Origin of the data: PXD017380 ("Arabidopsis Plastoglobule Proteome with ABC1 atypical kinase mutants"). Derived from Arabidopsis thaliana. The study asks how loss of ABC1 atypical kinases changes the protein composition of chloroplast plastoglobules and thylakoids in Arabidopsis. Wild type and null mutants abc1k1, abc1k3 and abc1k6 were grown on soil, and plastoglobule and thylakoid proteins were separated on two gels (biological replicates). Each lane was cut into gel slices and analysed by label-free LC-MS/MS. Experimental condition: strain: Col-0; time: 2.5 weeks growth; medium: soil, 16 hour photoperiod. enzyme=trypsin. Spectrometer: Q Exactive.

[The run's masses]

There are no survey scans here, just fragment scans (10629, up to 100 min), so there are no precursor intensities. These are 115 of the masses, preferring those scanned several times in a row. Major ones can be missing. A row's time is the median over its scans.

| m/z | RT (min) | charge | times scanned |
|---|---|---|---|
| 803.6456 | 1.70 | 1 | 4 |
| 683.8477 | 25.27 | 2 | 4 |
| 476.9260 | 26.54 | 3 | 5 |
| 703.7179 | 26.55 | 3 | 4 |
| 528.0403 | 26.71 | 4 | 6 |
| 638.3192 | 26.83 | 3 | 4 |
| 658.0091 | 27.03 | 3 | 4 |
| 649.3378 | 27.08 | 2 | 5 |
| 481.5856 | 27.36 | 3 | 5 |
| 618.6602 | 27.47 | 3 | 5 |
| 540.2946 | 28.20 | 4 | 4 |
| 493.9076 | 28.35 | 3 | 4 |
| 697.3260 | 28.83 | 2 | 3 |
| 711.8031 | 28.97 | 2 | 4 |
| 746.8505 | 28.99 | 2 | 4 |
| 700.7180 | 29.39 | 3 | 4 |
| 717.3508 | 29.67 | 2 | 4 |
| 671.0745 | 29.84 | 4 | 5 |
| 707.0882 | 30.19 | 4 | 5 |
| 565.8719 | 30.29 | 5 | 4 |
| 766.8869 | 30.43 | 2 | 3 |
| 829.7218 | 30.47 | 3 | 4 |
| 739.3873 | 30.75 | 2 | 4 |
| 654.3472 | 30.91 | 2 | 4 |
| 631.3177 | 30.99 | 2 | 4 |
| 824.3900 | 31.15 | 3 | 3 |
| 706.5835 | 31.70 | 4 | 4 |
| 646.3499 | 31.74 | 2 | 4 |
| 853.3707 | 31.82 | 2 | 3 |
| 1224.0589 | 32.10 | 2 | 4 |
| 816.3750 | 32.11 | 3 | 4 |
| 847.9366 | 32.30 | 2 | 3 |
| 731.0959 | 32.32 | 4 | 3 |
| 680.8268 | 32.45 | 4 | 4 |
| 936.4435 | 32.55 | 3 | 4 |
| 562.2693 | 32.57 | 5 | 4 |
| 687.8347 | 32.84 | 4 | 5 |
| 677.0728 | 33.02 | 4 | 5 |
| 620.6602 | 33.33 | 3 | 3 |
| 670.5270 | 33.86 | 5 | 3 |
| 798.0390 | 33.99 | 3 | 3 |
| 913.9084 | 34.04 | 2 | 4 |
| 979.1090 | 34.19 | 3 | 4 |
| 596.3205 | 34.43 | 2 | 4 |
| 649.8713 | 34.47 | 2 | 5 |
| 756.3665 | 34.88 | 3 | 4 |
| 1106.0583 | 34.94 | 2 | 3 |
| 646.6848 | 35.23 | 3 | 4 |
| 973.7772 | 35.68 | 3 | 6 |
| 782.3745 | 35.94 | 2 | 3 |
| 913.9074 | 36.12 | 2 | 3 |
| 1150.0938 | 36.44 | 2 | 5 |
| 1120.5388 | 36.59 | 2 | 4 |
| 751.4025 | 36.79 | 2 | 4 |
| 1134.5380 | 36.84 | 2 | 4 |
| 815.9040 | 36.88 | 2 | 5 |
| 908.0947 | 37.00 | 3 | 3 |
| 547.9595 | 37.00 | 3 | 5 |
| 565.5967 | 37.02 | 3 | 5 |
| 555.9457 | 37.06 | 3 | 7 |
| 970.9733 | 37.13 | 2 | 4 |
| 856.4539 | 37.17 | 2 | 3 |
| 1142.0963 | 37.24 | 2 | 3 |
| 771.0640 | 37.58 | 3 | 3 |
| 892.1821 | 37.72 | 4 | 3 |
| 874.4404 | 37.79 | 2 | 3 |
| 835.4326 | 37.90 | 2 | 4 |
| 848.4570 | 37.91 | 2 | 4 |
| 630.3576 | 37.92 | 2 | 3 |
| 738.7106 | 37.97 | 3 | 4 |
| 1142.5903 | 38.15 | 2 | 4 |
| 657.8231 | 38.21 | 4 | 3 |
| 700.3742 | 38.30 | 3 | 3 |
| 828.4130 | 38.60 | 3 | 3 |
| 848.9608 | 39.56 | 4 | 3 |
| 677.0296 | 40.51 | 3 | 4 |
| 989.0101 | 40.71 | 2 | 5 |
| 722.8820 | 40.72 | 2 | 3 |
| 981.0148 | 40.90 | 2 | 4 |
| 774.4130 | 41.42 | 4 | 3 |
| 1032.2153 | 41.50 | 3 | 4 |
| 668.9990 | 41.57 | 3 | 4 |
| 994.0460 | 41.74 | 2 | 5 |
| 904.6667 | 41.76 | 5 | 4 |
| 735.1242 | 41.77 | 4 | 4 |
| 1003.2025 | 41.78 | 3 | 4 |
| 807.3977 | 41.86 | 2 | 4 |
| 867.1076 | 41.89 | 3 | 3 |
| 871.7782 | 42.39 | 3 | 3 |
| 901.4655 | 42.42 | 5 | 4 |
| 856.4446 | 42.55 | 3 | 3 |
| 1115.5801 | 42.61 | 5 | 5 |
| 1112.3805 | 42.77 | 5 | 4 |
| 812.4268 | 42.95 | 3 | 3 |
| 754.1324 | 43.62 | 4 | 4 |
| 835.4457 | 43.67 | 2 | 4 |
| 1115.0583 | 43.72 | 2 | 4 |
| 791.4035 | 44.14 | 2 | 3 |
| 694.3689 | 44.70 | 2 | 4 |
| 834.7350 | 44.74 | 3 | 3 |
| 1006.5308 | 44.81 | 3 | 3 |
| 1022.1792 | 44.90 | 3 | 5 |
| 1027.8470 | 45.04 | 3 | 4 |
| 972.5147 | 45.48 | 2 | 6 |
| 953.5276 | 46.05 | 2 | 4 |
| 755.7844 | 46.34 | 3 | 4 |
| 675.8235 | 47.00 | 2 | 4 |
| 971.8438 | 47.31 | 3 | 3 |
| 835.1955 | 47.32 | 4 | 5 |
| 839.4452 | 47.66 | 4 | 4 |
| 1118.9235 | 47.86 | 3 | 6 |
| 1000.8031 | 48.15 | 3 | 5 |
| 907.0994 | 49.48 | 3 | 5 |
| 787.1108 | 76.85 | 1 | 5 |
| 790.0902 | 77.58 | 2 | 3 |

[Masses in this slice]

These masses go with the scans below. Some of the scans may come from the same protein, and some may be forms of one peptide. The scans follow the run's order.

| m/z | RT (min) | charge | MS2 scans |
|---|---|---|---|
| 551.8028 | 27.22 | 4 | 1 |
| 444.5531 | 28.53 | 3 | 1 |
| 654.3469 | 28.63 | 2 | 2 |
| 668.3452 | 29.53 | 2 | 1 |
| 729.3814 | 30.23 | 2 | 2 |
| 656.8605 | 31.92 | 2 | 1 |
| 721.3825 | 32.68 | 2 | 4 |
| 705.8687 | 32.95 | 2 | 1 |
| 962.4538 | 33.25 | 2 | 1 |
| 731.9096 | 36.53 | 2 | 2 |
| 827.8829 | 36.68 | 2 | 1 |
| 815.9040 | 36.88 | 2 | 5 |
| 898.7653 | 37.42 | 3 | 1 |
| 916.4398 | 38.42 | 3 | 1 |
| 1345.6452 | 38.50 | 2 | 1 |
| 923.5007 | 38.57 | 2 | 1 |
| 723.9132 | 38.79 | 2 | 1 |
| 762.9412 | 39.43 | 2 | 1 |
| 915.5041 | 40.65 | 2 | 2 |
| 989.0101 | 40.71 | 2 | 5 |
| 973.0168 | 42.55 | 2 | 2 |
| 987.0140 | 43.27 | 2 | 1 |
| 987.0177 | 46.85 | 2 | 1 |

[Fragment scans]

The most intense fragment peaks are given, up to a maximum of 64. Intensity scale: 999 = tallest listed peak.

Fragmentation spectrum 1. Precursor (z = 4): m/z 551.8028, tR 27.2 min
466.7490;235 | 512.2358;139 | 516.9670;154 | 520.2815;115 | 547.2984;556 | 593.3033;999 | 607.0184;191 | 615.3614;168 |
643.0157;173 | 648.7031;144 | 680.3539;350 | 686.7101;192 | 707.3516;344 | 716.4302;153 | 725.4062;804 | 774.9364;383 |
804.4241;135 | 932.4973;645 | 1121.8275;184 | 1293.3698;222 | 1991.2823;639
Fragment ions:
593.3033  y5
707.3516  y6 +N
932.4973  y8 +PK
466.7490  y8^2
725.4062  y12^2
774.9364  y13^2 +V
516.9670  y13^3
547.2984  prec-H2O^4
Candidate: QEEGIVVNKFKPKNPYTGR
How sure: good, 90%
From: Ferredoxin--NADP reductase, leaf isozyme 1, chloroplastic (LFNR1, Q9FKW6)

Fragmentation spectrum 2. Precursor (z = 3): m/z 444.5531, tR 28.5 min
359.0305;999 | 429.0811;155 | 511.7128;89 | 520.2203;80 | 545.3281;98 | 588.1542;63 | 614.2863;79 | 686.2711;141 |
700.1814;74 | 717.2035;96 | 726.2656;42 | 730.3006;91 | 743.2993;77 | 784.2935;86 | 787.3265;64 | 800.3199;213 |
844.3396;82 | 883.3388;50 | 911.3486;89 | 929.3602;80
Fragment ions:
545.3281  y5
730.3006  b6
787.3265  b7 +G
844.3396  b8 +G
Candidate: LVYTNDGGEIVK plus an aluminium ion in place of three protons (+23.958 Da), site not determined
How sure: tentative, 40%
From: Ferredoxin--NADP reductase, leaf isozyme 1, chloroplastic (LFNR1, Q9FKW6), if the peptide is right

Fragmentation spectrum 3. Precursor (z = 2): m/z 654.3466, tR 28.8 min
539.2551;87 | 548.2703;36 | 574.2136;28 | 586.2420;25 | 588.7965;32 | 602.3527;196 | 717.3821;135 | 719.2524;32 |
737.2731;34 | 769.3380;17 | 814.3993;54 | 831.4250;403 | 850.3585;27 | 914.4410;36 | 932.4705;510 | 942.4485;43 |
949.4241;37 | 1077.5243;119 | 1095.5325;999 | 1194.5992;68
Fragment ions:
602.3527  y6
717.3821  y7 +D
831.4250  y8 +N
932.4705  y9 +T
1095.5325  y10 +Y
548.2703  y10^2
1194.5992  y11 +V
949.4241  b9
814.3993  y8-NH3
1077.5243  y10-H2O
588.7965  y11-H2O^2
Candidate: LVYTNDGGEIVK
How sure: firm, 99%
From: Ferredoxin--NADP reductase, leaf isozyme 1, chloroplastic (LFNR1, Q9FKW6)

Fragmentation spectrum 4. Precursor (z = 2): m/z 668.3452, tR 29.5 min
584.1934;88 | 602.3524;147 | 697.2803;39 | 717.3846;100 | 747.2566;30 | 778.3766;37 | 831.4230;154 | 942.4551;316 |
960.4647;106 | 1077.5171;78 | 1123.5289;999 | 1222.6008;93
Relative to scan 3, this peptide measures about 28.00 Da heavier. Recurring here: scan 3's y6, y7 and y8. Moved by the same mass: that scan's y9 to 960.4647, y10 to 1123.5289, y11 to 1222.6008.
Fragment ions:
602.3524  y6
717.3846  y7 +D
831.4230  y8 +N
960.4647  y9 +T(+27.99)
1123.5289  y10 +Y
1222.6008  y11 +V
942.4551  y9-H2O
Candidate: LVYT(+27.99)NDGGEIVK
How sure: good, 90%
From: Ferredoxin--NADP reductase, leaf isozyme 1, chloroplastic (LFNR1, Q9FKW6)

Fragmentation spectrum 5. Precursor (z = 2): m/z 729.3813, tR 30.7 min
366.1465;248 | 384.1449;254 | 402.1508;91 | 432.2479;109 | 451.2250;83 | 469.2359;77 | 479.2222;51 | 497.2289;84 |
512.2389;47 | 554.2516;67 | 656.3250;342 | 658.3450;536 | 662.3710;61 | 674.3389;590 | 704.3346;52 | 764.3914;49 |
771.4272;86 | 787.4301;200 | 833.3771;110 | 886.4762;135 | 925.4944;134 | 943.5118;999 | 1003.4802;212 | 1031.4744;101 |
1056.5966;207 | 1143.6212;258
Fragment ions:
432.2479  y4
674.3389  y6 +P(+15.99)E
787.4301  y7 +I
886.4762  y8 +V
943.5118  y9 +G
1056.5966  y10 +I
1143.6212  y11 +S
656.3250  y6-H2O
925.4944  y9-H2O
384.1449  b4-H2O
497.2289  b5-H2O
554.2516  b6-H2O
Candidate: EGQSIGVIP(+15.99)EGIDK
How sure: fair, 70%
From: Ferredoxin--NADP reductase, leaf isozyme 1, chloroplastic (LFNR1, Q9FKW6), if the peptide is right

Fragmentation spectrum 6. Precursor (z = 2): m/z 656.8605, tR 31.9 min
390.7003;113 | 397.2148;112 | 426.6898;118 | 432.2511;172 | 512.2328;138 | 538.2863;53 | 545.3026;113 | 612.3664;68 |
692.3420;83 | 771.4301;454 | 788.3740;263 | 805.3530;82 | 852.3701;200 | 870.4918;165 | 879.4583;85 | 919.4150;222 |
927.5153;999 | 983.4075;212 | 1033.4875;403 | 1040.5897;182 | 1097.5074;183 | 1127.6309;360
Fragment ions:
432.2511  y4
771.4301  y7 +IPE
870.4918  y8 +V
927.5153  y9 +G
1040.5897  y10 +I
1127.6309  y11 +S
512.2328  internal PEGID
Candidate: GQSIGVIPEGIDK
How sure: firm, 98%
From: Ferredoxin--NADP reductase, leaf isozyme 1, chloroplastic (LFNR1, Q9FKW6)

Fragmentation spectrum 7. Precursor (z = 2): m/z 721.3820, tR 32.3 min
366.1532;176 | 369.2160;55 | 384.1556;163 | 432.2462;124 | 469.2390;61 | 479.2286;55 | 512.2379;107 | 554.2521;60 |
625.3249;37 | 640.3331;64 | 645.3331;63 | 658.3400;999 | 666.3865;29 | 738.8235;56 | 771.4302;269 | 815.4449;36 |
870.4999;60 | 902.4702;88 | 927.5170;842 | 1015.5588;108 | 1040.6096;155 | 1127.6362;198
Against scan 6, this peptide measures about 129.04 Da heavier. The peaks in common include that scan's y4, y7, y8, y9, y10 and y11.
Fragment ions:
432.2462  y4
658.3400  y6 +PE
771.4302  y7 +I
870.4999  y8 +V
927.5170  y9 +G
1040.6096  y10 +I
1127.6362  y11 +S
640.3331  y6-H2O
384.1556  b4-H2O
554.2521  b6-H2O
512.2379  internal PEGID
Candidate: EGQSIGVIPEGIDK
How sure: firm, 99%
From: Ferredoxin--NADP reductase, leaf isozyme 1, chloroplastic (LFNR1, Q9FKW6)

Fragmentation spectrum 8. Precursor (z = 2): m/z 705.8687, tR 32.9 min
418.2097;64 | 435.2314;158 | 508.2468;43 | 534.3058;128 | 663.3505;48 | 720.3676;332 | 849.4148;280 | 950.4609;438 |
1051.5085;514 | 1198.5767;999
Fragment ions:
435.2314  y3 +PYR
534.3058  y4 +V
663.3505  y5 +E
720.3676  y6 +G
849.4148  y7 +E
950.4609  y8 +T
1051.5085  y9 +T
1198.5767  y10 +F
418.2097  y3-NH3
Candidate: IVFTTEGEVPYR
How sure: firm, 99%
From: Ferredoxin--NADP reductase, leaf isozyme 1, chloroplastic (LFNR1, Q9FKW6)

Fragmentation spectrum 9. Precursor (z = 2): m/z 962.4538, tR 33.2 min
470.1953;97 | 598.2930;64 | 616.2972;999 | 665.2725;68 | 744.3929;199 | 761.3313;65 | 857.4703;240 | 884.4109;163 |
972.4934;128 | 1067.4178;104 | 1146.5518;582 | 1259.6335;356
Fragment ions:
616.2972  y6
744.3929  y7 +K
857.4703  y8 +L
972.4934  y9 +D
1146.5518  y10 +C(+71.04)
1259.6335  y11 +L
884.4109  y15^2
665.2725  b6
1067.4178  b9 +LC(+71.04)D
598.2930  y6-H2O
761.3313  b7-NH3
Candidate: GVC(+57.02)SNFLC(+71.04)DLKPGDEAK
How sure: tentative, 40%
From: Ferredoxin--NADP reductase, leaf isozyme 1, chloroplastic (LFNR1, Q9FKW6), if the peptide is right

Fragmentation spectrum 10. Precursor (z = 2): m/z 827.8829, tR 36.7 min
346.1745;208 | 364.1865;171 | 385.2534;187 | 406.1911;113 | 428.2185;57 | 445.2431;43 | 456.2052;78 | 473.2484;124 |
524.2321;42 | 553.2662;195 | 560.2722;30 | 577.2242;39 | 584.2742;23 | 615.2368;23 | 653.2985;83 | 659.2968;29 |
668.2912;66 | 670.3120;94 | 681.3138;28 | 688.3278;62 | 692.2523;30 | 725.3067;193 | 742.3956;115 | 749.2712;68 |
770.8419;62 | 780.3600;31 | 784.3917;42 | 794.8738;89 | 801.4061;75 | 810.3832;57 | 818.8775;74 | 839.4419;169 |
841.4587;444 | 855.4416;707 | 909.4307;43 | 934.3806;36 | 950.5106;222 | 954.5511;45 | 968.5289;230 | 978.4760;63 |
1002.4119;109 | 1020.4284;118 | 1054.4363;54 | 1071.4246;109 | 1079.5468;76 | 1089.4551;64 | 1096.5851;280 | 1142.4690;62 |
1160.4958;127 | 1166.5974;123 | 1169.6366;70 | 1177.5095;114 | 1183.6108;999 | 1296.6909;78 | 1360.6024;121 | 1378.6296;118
Fragment ions:
406.1911  y4
553.2662  y5 +F
692.2523  y6 +D(+23.96)
749.2712  y7 +G
1020.4284  y10 +SAI
1378.6296  y14
364.1865  b3 +LYS
1002.4119  y10-H2O
1089.4551  y11-H2O
1160.4958  y12-H2O
1360.6024  y14-H2O
346.1745  b3-H2O
818.8775  prec-H2O^2
Candidate: LYSIASSAIGDFGDSK plus an aluminium ion in place of three protons (+23.958 Da), site not determined
How sure: tentative, 40%
From: Ferredoxin--NADP reductase, leaf isozyme 1, chloroplastic (LFNR1, Q9FKW6), if the peptide is right

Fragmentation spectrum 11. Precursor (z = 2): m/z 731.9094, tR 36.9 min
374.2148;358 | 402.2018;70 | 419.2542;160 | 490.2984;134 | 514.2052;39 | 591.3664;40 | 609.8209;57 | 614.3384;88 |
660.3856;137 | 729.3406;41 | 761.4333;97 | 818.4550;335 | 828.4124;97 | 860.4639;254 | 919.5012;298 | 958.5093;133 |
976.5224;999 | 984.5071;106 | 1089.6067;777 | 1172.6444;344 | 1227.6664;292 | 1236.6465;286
Fragment ions:
660.3856  y6
761.4333  y7 +T
818.4550  y8 +G
919.5012  y9 +T
976.5224  y10 +G
1089.6067  y11 +L
1236.6465  y12 +M(+15.99)
374.2148  b3 +IIM(+15.99)
860.4639  b9
958.5093  y10-H2O
1172.6444  y12-CH4SO
609.8209  y12-H2O^2
Candidate: IIM(+15.99)LGTGTGIAPFR
How sure: firm, 99%
From: Ferredoxin--NADP reductase, leaf isozyme 1, chloroplastic (LFNR1, Q9FKW6)

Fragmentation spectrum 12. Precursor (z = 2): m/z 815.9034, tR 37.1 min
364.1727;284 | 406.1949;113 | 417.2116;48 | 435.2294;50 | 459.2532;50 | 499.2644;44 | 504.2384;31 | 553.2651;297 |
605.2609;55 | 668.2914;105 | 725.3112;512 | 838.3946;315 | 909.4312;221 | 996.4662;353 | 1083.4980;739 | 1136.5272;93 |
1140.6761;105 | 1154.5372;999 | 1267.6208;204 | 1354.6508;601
Fragment ions:
406.1949  y4
553.2651  y5 +F
668.2914  y6 +D
725.3112  y7 +G
838.3946  y8 +I
909.4312  y9 +A
996.4662  y10 +S
1083.4980  y11 +S
1154.5372  y12 +A
1267.6208  y13 +I
1354.6508  y14 +S
1136.5272  y12-H2O
Candidate: LYSIASSAIGDFGDSK
How sure: firm, 99%
From: Ferredoxin--NADP reductase, leaf isozyme 1, chloroplastic (LFNR1, Q9FKW6)

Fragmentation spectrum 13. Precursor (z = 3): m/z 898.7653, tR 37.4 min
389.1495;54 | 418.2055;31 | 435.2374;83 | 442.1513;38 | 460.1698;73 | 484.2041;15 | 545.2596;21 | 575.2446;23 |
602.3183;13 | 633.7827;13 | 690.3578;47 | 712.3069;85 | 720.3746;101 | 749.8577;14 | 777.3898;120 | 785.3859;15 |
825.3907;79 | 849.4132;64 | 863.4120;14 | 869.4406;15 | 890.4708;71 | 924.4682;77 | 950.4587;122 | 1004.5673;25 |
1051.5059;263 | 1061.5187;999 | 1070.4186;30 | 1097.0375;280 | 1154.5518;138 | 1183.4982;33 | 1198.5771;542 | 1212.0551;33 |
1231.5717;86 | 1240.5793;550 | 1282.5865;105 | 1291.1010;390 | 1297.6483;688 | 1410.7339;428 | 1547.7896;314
Compared with scan 8, the neutral mass is about 1283.55 Da heavier. Recurring here: scan 8's y3, y6, y7, y8, y9 and y10.
Fragment ions:
435.2374  y3 +PYR
720.3746  y6 +GEV
849.4132  y7 +E
950.4587  y8 +T
1051.5059  y9 +T
1198.5771  y10 +F
1297.6483  y11 +V
1410.7339  y12 +I
1547.7896  y13 +H
869.4406  y14^2 +W(+3.99)
1061.5187  y18^2
1097.0375  y19^2 +A
1154.5518  y20^2 +D
1212.0551  y21^2 +D
1240.5793  y22^2 +G
1291.1010  y23^2 +T
418.2055  y3-NH3
1231.5717  y22-H2O^2
1282.5865  y23-NH3^2
484.2041  b5-H2O
575.2446  internal PGETW(+3.99)
712.3069  internal PGETW(+3.99)H
Candidate: ITGDDAPGETW(+3.99)HIVFTTEGEVPYR
How sure: good, 90%
From: Ferredoxin--NADP reductase, leaf isozyme 1, chloroplastic (LFNR1, Q9FKW6)

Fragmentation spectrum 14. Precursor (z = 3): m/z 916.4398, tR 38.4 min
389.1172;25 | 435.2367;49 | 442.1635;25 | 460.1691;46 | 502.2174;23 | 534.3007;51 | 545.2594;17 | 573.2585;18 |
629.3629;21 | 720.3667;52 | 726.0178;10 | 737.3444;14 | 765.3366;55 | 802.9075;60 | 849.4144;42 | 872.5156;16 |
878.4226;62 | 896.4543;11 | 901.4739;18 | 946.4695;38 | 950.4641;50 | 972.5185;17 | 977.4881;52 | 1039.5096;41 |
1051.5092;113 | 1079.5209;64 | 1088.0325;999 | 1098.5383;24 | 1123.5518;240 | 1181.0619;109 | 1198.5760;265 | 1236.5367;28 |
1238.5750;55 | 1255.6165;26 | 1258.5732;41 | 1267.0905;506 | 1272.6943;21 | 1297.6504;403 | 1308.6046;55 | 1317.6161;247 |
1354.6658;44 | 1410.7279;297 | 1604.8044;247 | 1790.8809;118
Relative to scan 13, this peptide measures about 53.02 Da heavier. Recurring here: that scan's y3, y6, y7, y8, y9, y10, y11 and y12. Moved by the same mass, divided by the ion's charge: that scan's y18^2 to 1088.0325, y19^2 to 1123.5518, y20^2 to 1181.0619, y21^2 to 1238.5750, y22^2 to 1267.0905.
Fragment ions:
435.2367  y3 +PYR
534.3007  y4 +V
720.3667  y6 +GE
849.4144  y7 +E
950.4641  y8 +T
1051.5092  y9 +T
1198.5760  y10 +F
1297.6504  y11 +V
1410.7279  y12 +I
1604.8044  y13 +H(+57.02)
802.9075  y13^2
1790.8809  y14 +W
946.4695  y15^2 +T
1039.5096  y17^2 +GE
1088.0325  y18^2 +P
1123.5518  y19^2 +A
1181.0619  y20^2 +D
1238.5750  y21^2 +D
1267.0905  y22^2 +G
1317.6161  y23^2 +T
502.2174  b5
573.2585  b6 +A
1079.5209  y18-NH3^2
1258.5732  y22-NH3^2
1308.6046  y23-H2O^2
545.2594  a6
765.3366  internal PGETWH(+57.02)
Candidate: ITGDDAPGETWH(+57.02)IVFTTEGEVPYR
How sure: good, 90%
From: Ferredoxin--NADP reductase, leaf isozyme 1, chloroplastic (LFNR1, Q9FKW6)

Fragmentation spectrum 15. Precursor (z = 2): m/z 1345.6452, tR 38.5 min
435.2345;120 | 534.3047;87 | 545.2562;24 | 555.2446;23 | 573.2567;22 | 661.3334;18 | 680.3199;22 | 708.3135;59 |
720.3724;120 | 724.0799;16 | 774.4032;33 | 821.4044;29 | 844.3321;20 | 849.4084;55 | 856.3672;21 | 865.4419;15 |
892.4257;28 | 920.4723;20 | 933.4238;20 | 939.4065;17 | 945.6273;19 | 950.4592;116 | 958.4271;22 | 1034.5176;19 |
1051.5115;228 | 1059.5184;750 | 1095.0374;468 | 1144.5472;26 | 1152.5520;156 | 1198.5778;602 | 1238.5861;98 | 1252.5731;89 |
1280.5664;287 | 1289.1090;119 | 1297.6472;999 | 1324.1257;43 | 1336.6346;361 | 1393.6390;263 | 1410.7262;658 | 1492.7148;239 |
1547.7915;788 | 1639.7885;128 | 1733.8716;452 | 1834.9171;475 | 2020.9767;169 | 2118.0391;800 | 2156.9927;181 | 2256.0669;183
Against scan 14, this peptide measures about 57.02 Da lighter. Recurring here: scan 14's y4, y6, y7, y8, y9, y10, y11 and y12. Shifted by that mass, divided by the ion's charge: that scan's y13 to 1547.7915, y13^2 to 774.4032, y14 to 1733.8716, y18^2 to 1059.5184, y19^2 to 1095.0374.
Fragment ions:
435.2345  y3 +PYR
534.3047  y4 +V
720.3724  y6 +GE
849.4084  y7 +E
950.4592  y8 +T
1051.5115  y9 +T
1198.5778  y10 +F
1297.6472  y11 +V
1410.7262  y12 +I
1547.7915  y13 +H
774.4032  y13^2
1733.8716  y14 +W
1834.9171  y15 +T
2020.9767  y17 +GE
2118.0391  y18 +P
1059.5184  y18^2
1095.0374  y19^2 +A
1152.5520  y20^2 +D
1238.5861  y22^2 +GD
1289.1090  y23^2 +T
573.2567  b6
856.3672  b9 +PGE
1280.5664  b12 +TWH
1393.6390  b13 +I
1492.7148  b14 +V
1639.7885  b15 +F
2156.9927  b20
2256.0669  b21 +V
933.4238  y8-NH3
555.2446  b6-H2O
939.4065  b10-H2O
545.2562  a6
1336.6346  prec-H2O^2
708.3135  internal PGETWH
Candidate: ITGDDAPGETWHIVFTTEGEVPYR
How sure: firm, 99%
From: Ferredoxin--NADP reductase, leaf isozyme 1, chloroplastic (LFNR1, Q9FKW6)

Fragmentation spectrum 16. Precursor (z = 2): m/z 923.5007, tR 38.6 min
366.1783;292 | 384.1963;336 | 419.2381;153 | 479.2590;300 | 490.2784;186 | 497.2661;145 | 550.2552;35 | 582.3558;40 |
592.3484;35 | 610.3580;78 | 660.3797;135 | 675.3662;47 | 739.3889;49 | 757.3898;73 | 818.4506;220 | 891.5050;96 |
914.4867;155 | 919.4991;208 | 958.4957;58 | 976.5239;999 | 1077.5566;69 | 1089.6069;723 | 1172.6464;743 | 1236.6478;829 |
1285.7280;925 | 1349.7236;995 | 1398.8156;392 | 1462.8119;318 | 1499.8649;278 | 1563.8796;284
Compared with scan 11, the neutral mass is about 383.18 Da heavier. Shared peaks include scan 11's y6, y8, y9, y10, y11 and y12. Shifted by that mass: that scan's b3 to 757.3898 (b7 here).
Fragment ions:
419.2381  y3 +PFR
490.2784  y4 +A
660.3797  y6 +GI
818.4506  y8 +GT
919.4991  y9 +T
976.5239  y10 +G
1089.6069  y11 +L
1236.6478  y12 +M(+15.99)
1349.7236  y13 +I
675.3662  y13^2
1462.8119  y14 +I
1563.8796  y15 +T
497.2661  b5
610.3580  b6 +I
757.3898  b7 +M(+15.99)
1172.6464  y12-CH4SO
1285.7280  y13-CH4SO
1398.8156  y14-CH4SO
1499.8649  y15-CH4SO
366.1783  b4-H2O
479.2590  b5-H2O
592.3484  b6-H2O
739.3889  b7-H2O
891.5050  prec-CH4SO^2
914.4867  prec-H2O^2
Candidate: PNATIIM(+15.99)LGTGTGIAPFR
How sure: firm, 99%
From: Ferredoxin--NADP reductase, leaf isozyme 1, chloroplastic (LFNR1, Q9FKW6)

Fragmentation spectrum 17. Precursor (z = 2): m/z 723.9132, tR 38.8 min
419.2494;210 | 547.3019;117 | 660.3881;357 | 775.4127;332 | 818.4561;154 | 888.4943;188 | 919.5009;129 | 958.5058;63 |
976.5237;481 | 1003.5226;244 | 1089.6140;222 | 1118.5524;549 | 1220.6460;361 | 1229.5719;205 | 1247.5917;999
Relative to scan 11, the neutral mass is about 15.99 Da lighter. The peaks in common include that scan's y6, y8, y9, y10 and y11. Moved by the same mass: scan 11's y12 to 1220.6460.
Fragment ions:
660.3881  y6
818.4561  y8 +GT
919.5009  y9 +T
976.5237  y10 +G
1089.6140  y11 +L
1220.6460  y12 +M
958.5058  y10-H2O
Candidate: IIMLGTGTGIAPFR
How sure: good, 90%
From: Ferredoxin--NADP reductase, leaf isozyme 1, chloroplastic (LFNR1, Q9FKW6)

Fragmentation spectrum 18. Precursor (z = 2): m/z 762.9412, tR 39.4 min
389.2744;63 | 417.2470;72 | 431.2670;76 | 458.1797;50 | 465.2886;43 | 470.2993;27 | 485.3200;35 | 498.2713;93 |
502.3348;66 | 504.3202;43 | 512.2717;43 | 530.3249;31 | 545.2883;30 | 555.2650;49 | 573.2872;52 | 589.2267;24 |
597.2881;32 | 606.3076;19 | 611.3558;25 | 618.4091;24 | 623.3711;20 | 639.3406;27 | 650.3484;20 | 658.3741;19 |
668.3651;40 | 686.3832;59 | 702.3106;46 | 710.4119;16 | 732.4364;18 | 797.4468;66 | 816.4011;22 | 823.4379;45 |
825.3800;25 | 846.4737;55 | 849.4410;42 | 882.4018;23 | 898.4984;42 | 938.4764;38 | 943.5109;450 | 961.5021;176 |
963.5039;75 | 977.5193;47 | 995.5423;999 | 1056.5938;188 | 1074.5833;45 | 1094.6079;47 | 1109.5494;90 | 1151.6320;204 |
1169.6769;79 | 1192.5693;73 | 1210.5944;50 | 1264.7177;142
Fragment ions:
623.3711  y5
710.4119  y6 +S
797.4468  y7 +S
898.4984  y8 +T
995.5423  y9 +P
498.2713  y9^2
1094.6079  y10 +V
1151.6320  y11 +G
1264.7177  y12 +L
431.2670  b4
530.3249  b5 +V
977.5193  y9-H2O
417.2470  internal FLGV
573.2872  internal PTSSSL
Candidate: LFLGVPTSSSLLYK
How sure: firm, 99%
From: Ferredoxin--NADP reductase, leaf isozyme 1, chloroplastic (LFNR1, Q9FKW6)

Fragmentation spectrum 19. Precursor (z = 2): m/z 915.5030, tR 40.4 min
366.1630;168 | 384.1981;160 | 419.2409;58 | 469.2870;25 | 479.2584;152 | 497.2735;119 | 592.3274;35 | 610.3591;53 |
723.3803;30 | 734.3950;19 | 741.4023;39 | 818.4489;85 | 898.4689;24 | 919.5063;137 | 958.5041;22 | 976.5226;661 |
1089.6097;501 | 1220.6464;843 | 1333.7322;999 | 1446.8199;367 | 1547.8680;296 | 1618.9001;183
Relative to scan 16, this peptide measures about 16.00 Da lighter. Recurring here: that scan's b5, b6, y3, y8, y9, y10 and y11. Shifted by that mass: scan 16's b7 to 741.4023, y12 to 1220.6464, y13 to 1333.7322, y14 to 1446.8199, y15 to 1547.8680.
Fragment ions:
419.2409  y3 +PFR
818.4489  y8
919.5063  y9 +T
976.5226  y10 +G
1089.6097  y11 +L
1220.6464  y12 +M
1333.7322  y13 +I
1446.8199  y14 +I
1547.8680  y15 +T
1618.9001  y16 +A
497.2735  b5
610.3591  b6 +I
741.4023  b7 +M
958.5041  y10-H2O
479.2584  b5-H2O
723.3803  b7-H2O
Candidate: PNATIIMLGTGTGIAPFR
How sure: firm, 99%
From: Ferredoxin--NADP reductase, leaf isozyme 1, chloroplastic (LFNR1, Q9FKW6)

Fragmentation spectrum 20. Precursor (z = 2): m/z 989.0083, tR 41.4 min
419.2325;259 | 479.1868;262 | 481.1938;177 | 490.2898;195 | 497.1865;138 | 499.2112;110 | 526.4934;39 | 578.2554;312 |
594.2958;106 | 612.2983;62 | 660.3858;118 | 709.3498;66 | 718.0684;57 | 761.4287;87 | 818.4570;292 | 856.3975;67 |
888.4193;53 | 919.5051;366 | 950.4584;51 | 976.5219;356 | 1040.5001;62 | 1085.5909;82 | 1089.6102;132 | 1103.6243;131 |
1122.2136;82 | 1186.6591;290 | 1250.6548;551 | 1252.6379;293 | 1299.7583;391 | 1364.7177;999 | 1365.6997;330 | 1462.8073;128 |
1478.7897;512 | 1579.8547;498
Against scan 19, the neutral mass is about 147.01 Da heavier. Recurring here: that scan's y3, y8, y9, y10 and y11. Moved by the same mass: scan 19's b7 to 888.4193 (b8 here).
Fragment ions:
419.2325  y3 +PFR
660.3858  y6 +GIA
761.4287  y7 +T
818.4570  y8 +G
919.5051  y9 +T
976.5219  y10 +G
1089.6102  y11 +L
1252.6379  y12 +M(+31.99)
1365.6997  y13 +I
1478.7897  y14 +I
1579.8547  y15 +T
499.2112  b5
612.2983  b6 +I
888.4193  b8 +IM(+31.99)
594.2958  b6-H2O
1040.5001  b10-H2O
Candidate: DPNATIIM(+31.99)LGTGTGIAPFR
How sure: good, 90%
From: Ferredoxin--NADP reductase, leaf isozyme 1, chloroplastic (LFNR1, Q9FKW6)

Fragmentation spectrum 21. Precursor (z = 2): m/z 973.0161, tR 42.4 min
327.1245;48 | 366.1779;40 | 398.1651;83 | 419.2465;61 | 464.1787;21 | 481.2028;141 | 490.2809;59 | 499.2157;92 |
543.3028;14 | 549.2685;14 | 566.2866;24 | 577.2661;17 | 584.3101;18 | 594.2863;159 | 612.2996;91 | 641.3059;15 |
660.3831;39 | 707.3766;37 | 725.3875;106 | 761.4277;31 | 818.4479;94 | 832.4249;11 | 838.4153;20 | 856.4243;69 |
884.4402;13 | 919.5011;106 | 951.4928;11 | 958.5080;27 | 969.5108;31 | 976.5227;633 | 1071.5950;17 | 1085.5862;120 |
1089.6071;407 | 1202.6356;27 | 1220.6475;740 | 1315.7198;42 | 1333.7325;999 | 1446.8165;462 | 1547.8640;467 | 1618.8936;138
Relative to scan 20, this peptide measures about 31.98 Da lighter. The peaks in common include scan 20's b5, b6, y6, y7, y8, y9, y10 and y11. Moved by the same mass: that scan's b8 to 856.4243, y12 to 1220.6475, y13 to 1333.7325, y14 to 1446.8165, y15 to 1547.8640.
Fragment ions:
490.2809  y4
660.3831  y6 +GI
761.4277  y7 +T
818.4479  y8 +G
919.5011  y9 +T
976.5227  y10 +G
1089.6071  y11 +L
1220.6475  y12 +M
1333.7325  y13 +I
1446.8165  y14 +I
1547.8640  y15 +T
1618.8936  y16 +A
398.1651  b4
499.2157  b5 +T
612.2996  b6 +I
725.3875  b7 +I
856.4243  b8 +M
969.5108  b9 +L
958.5080  y10-H2O
1071.5950  y11-H2O
1202.6356  y12-H2O
1315.7198  y13-H2O
481.2028  b5-H2O
594.2863  b6-H2O
707.3766  b7-H2O
838.4153  b8-H2O
951.4928  b9-H2O
Candidate: DPNATIIMLGTGTGIAPFR
How sure: firm, 99%
From: Ferredoxin--NADP reductase, leaf isozyme 1, chloroplastic (LFNR1, Q9FKW6)

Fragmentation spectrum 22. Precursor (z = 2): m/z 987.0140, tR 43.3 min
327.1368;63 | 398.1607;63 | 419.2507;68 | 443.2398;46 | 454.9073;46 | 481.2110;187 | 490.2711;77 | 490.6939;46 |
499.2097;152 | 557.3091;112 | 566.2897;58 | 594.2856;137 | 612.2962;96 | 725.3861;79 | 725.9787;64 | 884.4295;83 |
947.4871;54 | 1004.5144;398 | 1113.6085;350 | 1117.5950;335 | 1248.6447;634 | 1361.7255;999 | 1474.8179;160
Fragment ions:
490.2711  y4
947.4871  y9
1004.5144  y10 +G
1117.5950  y11 +L
1248.6447  y12 +M
1361.7255  y13 +I
1474.8179  y14 +I
398.1607  b4
499.2097  b5 +T
612.2962  b6 +I
725.3861  b7 +I
481.2110  b5-H2O
594.2856  b6-H2O
Candidate: DPNATIIMLGTGT(+27.99)GIAPFR
How sure: speculative, 20%
Could also be: DPNATIIMLGT(+27.99)GTGIAPFR - speculative, 20%
These differ only in where the modification sits.
From: Ferredoxin--NADP reductase, leaf isozyme 1, chloroplastic (LFNR1, Q9FKW6), if the peptide is right

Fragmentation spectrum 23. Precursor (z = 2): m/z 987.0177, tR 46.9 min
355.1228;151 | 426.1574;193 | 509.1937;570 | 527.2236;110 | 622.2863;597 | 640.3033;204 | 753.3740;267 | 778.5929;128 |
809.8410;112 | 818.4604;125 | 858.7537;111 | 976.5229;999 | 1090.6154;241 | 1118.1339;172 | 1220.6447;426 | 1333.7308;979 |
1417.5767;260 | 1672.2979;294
Fragment ions:
818.4604  y8
976.5229  y10 +GT
1220.6447  y12 +ML
1333.7308  y13 +I
355.1228  b3 +(+27.99)-DPN
426.1574  b4 +A
640.3033  b6 +TI
753.3740  b7 +I
509.1937  b5-H2O
622.2863  b6-H2O
Candidate: (+27.99)-DPNATIIMLGTGTGIAPFR
How sure: tentative, 40%
From: Ferredoxin--NADP reductase, leaf isozyme 1, chloroplastic (LFNR1, Q9FKW6), if the peptide is right

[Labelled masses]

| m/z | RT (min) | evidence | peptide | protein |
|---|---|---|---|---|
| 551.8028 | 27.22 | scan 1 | QEEGIVVNKFKPKNPYTGR | LFNR1 |
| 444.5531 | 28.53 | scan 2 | LVYTNDGGEIVK plus an aluminium ion in place of three protons (+23.958 Da), site not determined (only a guess) | LFNR1, if the peptide is right |
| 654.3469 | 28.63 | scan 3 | LVYTNDGGEIVK | LFNR1 |
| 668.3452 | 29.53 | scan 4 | LVYT(+27.99)NDGGEIVK | LFNR1 |
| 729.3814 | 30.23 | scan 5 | EGQSIGVIP(+15.99)EGIDK (uncertain) | LFNR1, if the peptide is right |
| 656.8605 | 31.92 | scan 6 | GQSIGVIPEGIDK | LFNR1 |
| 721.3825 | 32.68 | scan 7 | EGQSIGVIPEGIDK | LFNR1 |
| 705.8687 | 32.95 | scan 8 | IVFTTEGEVPYR | LFNR1 |
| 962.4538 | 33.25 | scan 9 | GVC(+57.02)SNFLC(+71.04)DLKPGDEAK (only a guess) | LFNR1, if the peptide is right |
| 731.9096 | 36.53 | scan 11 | IIM(+15.99)LGTGTGIAPFR | LFNR1 |
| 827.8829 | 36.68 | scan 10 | LYSIASSAIGDFGDSK with an aluminium ion in place of three protons (+23.958 Da); the site is not settled (only a guess) | LFNR1, if the peptide is right |
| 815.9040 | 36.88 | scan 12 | LYSIASSAIGDFGDSK | LFNR1 |
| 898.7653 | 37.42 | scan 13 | ITGDDAPGETW(+3.99)HIVFTTEGEVPYR | LFNR1 |
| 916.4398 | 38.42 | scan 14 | ITGDDAPGETWH(+57.02)IVFTTEGEVPYR | LFNR1 |
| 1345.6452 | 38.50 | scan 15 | ITGDDAPGETWHIVFTTEGEVPYR | LFNR1 |
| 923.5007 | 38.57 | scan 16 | PNATIIM(+15.99)LGTGTGIAPFR | LFNR1 |
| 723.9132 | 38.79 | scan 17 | IIMLGTGTGIAPFR | LFNR1 |
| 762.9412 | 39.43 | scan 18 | LFLGVPTSSSLLYK | LFNR1 |
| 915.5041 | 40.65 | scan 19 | PNATIIMLGTGTGIAPFR | LFNR1 |
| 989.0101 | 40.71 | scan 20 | DPNATIIM(+31.99)LGTGTGIAPFR | LFNR1 |
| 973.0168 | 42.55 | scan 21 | DPNATIIMLGTGTGIAPFR | LFNR1 |
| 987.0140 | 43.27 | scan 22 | DPNATIIMLGTGT(+27.99)GIAPFR (only a guess) | LFNR1, if the peptide is right |
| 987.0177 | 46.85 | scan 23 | (+27.99)-DPNATIIMLGTGTGIAPFR (only a guess) | LFNR1, if the peptide is right |

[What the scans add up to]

- Scans 1, 3, 4, 6, 7, 8, 11, 12, 13, 14, 15, 16, 17, 18, 19, 20 and 21: 11 peptides of Ferredoxin--NADP reductase, leaf isozyme 1, chloroplastic (LFNR1, Q9FKW6). These scans cover residues 69-87, 94-131, 140-155, 164-175, 206-224 and 246-259 of its 360 residues. Scans 2, 5, 9, 10, 22 and 23 may belong here too.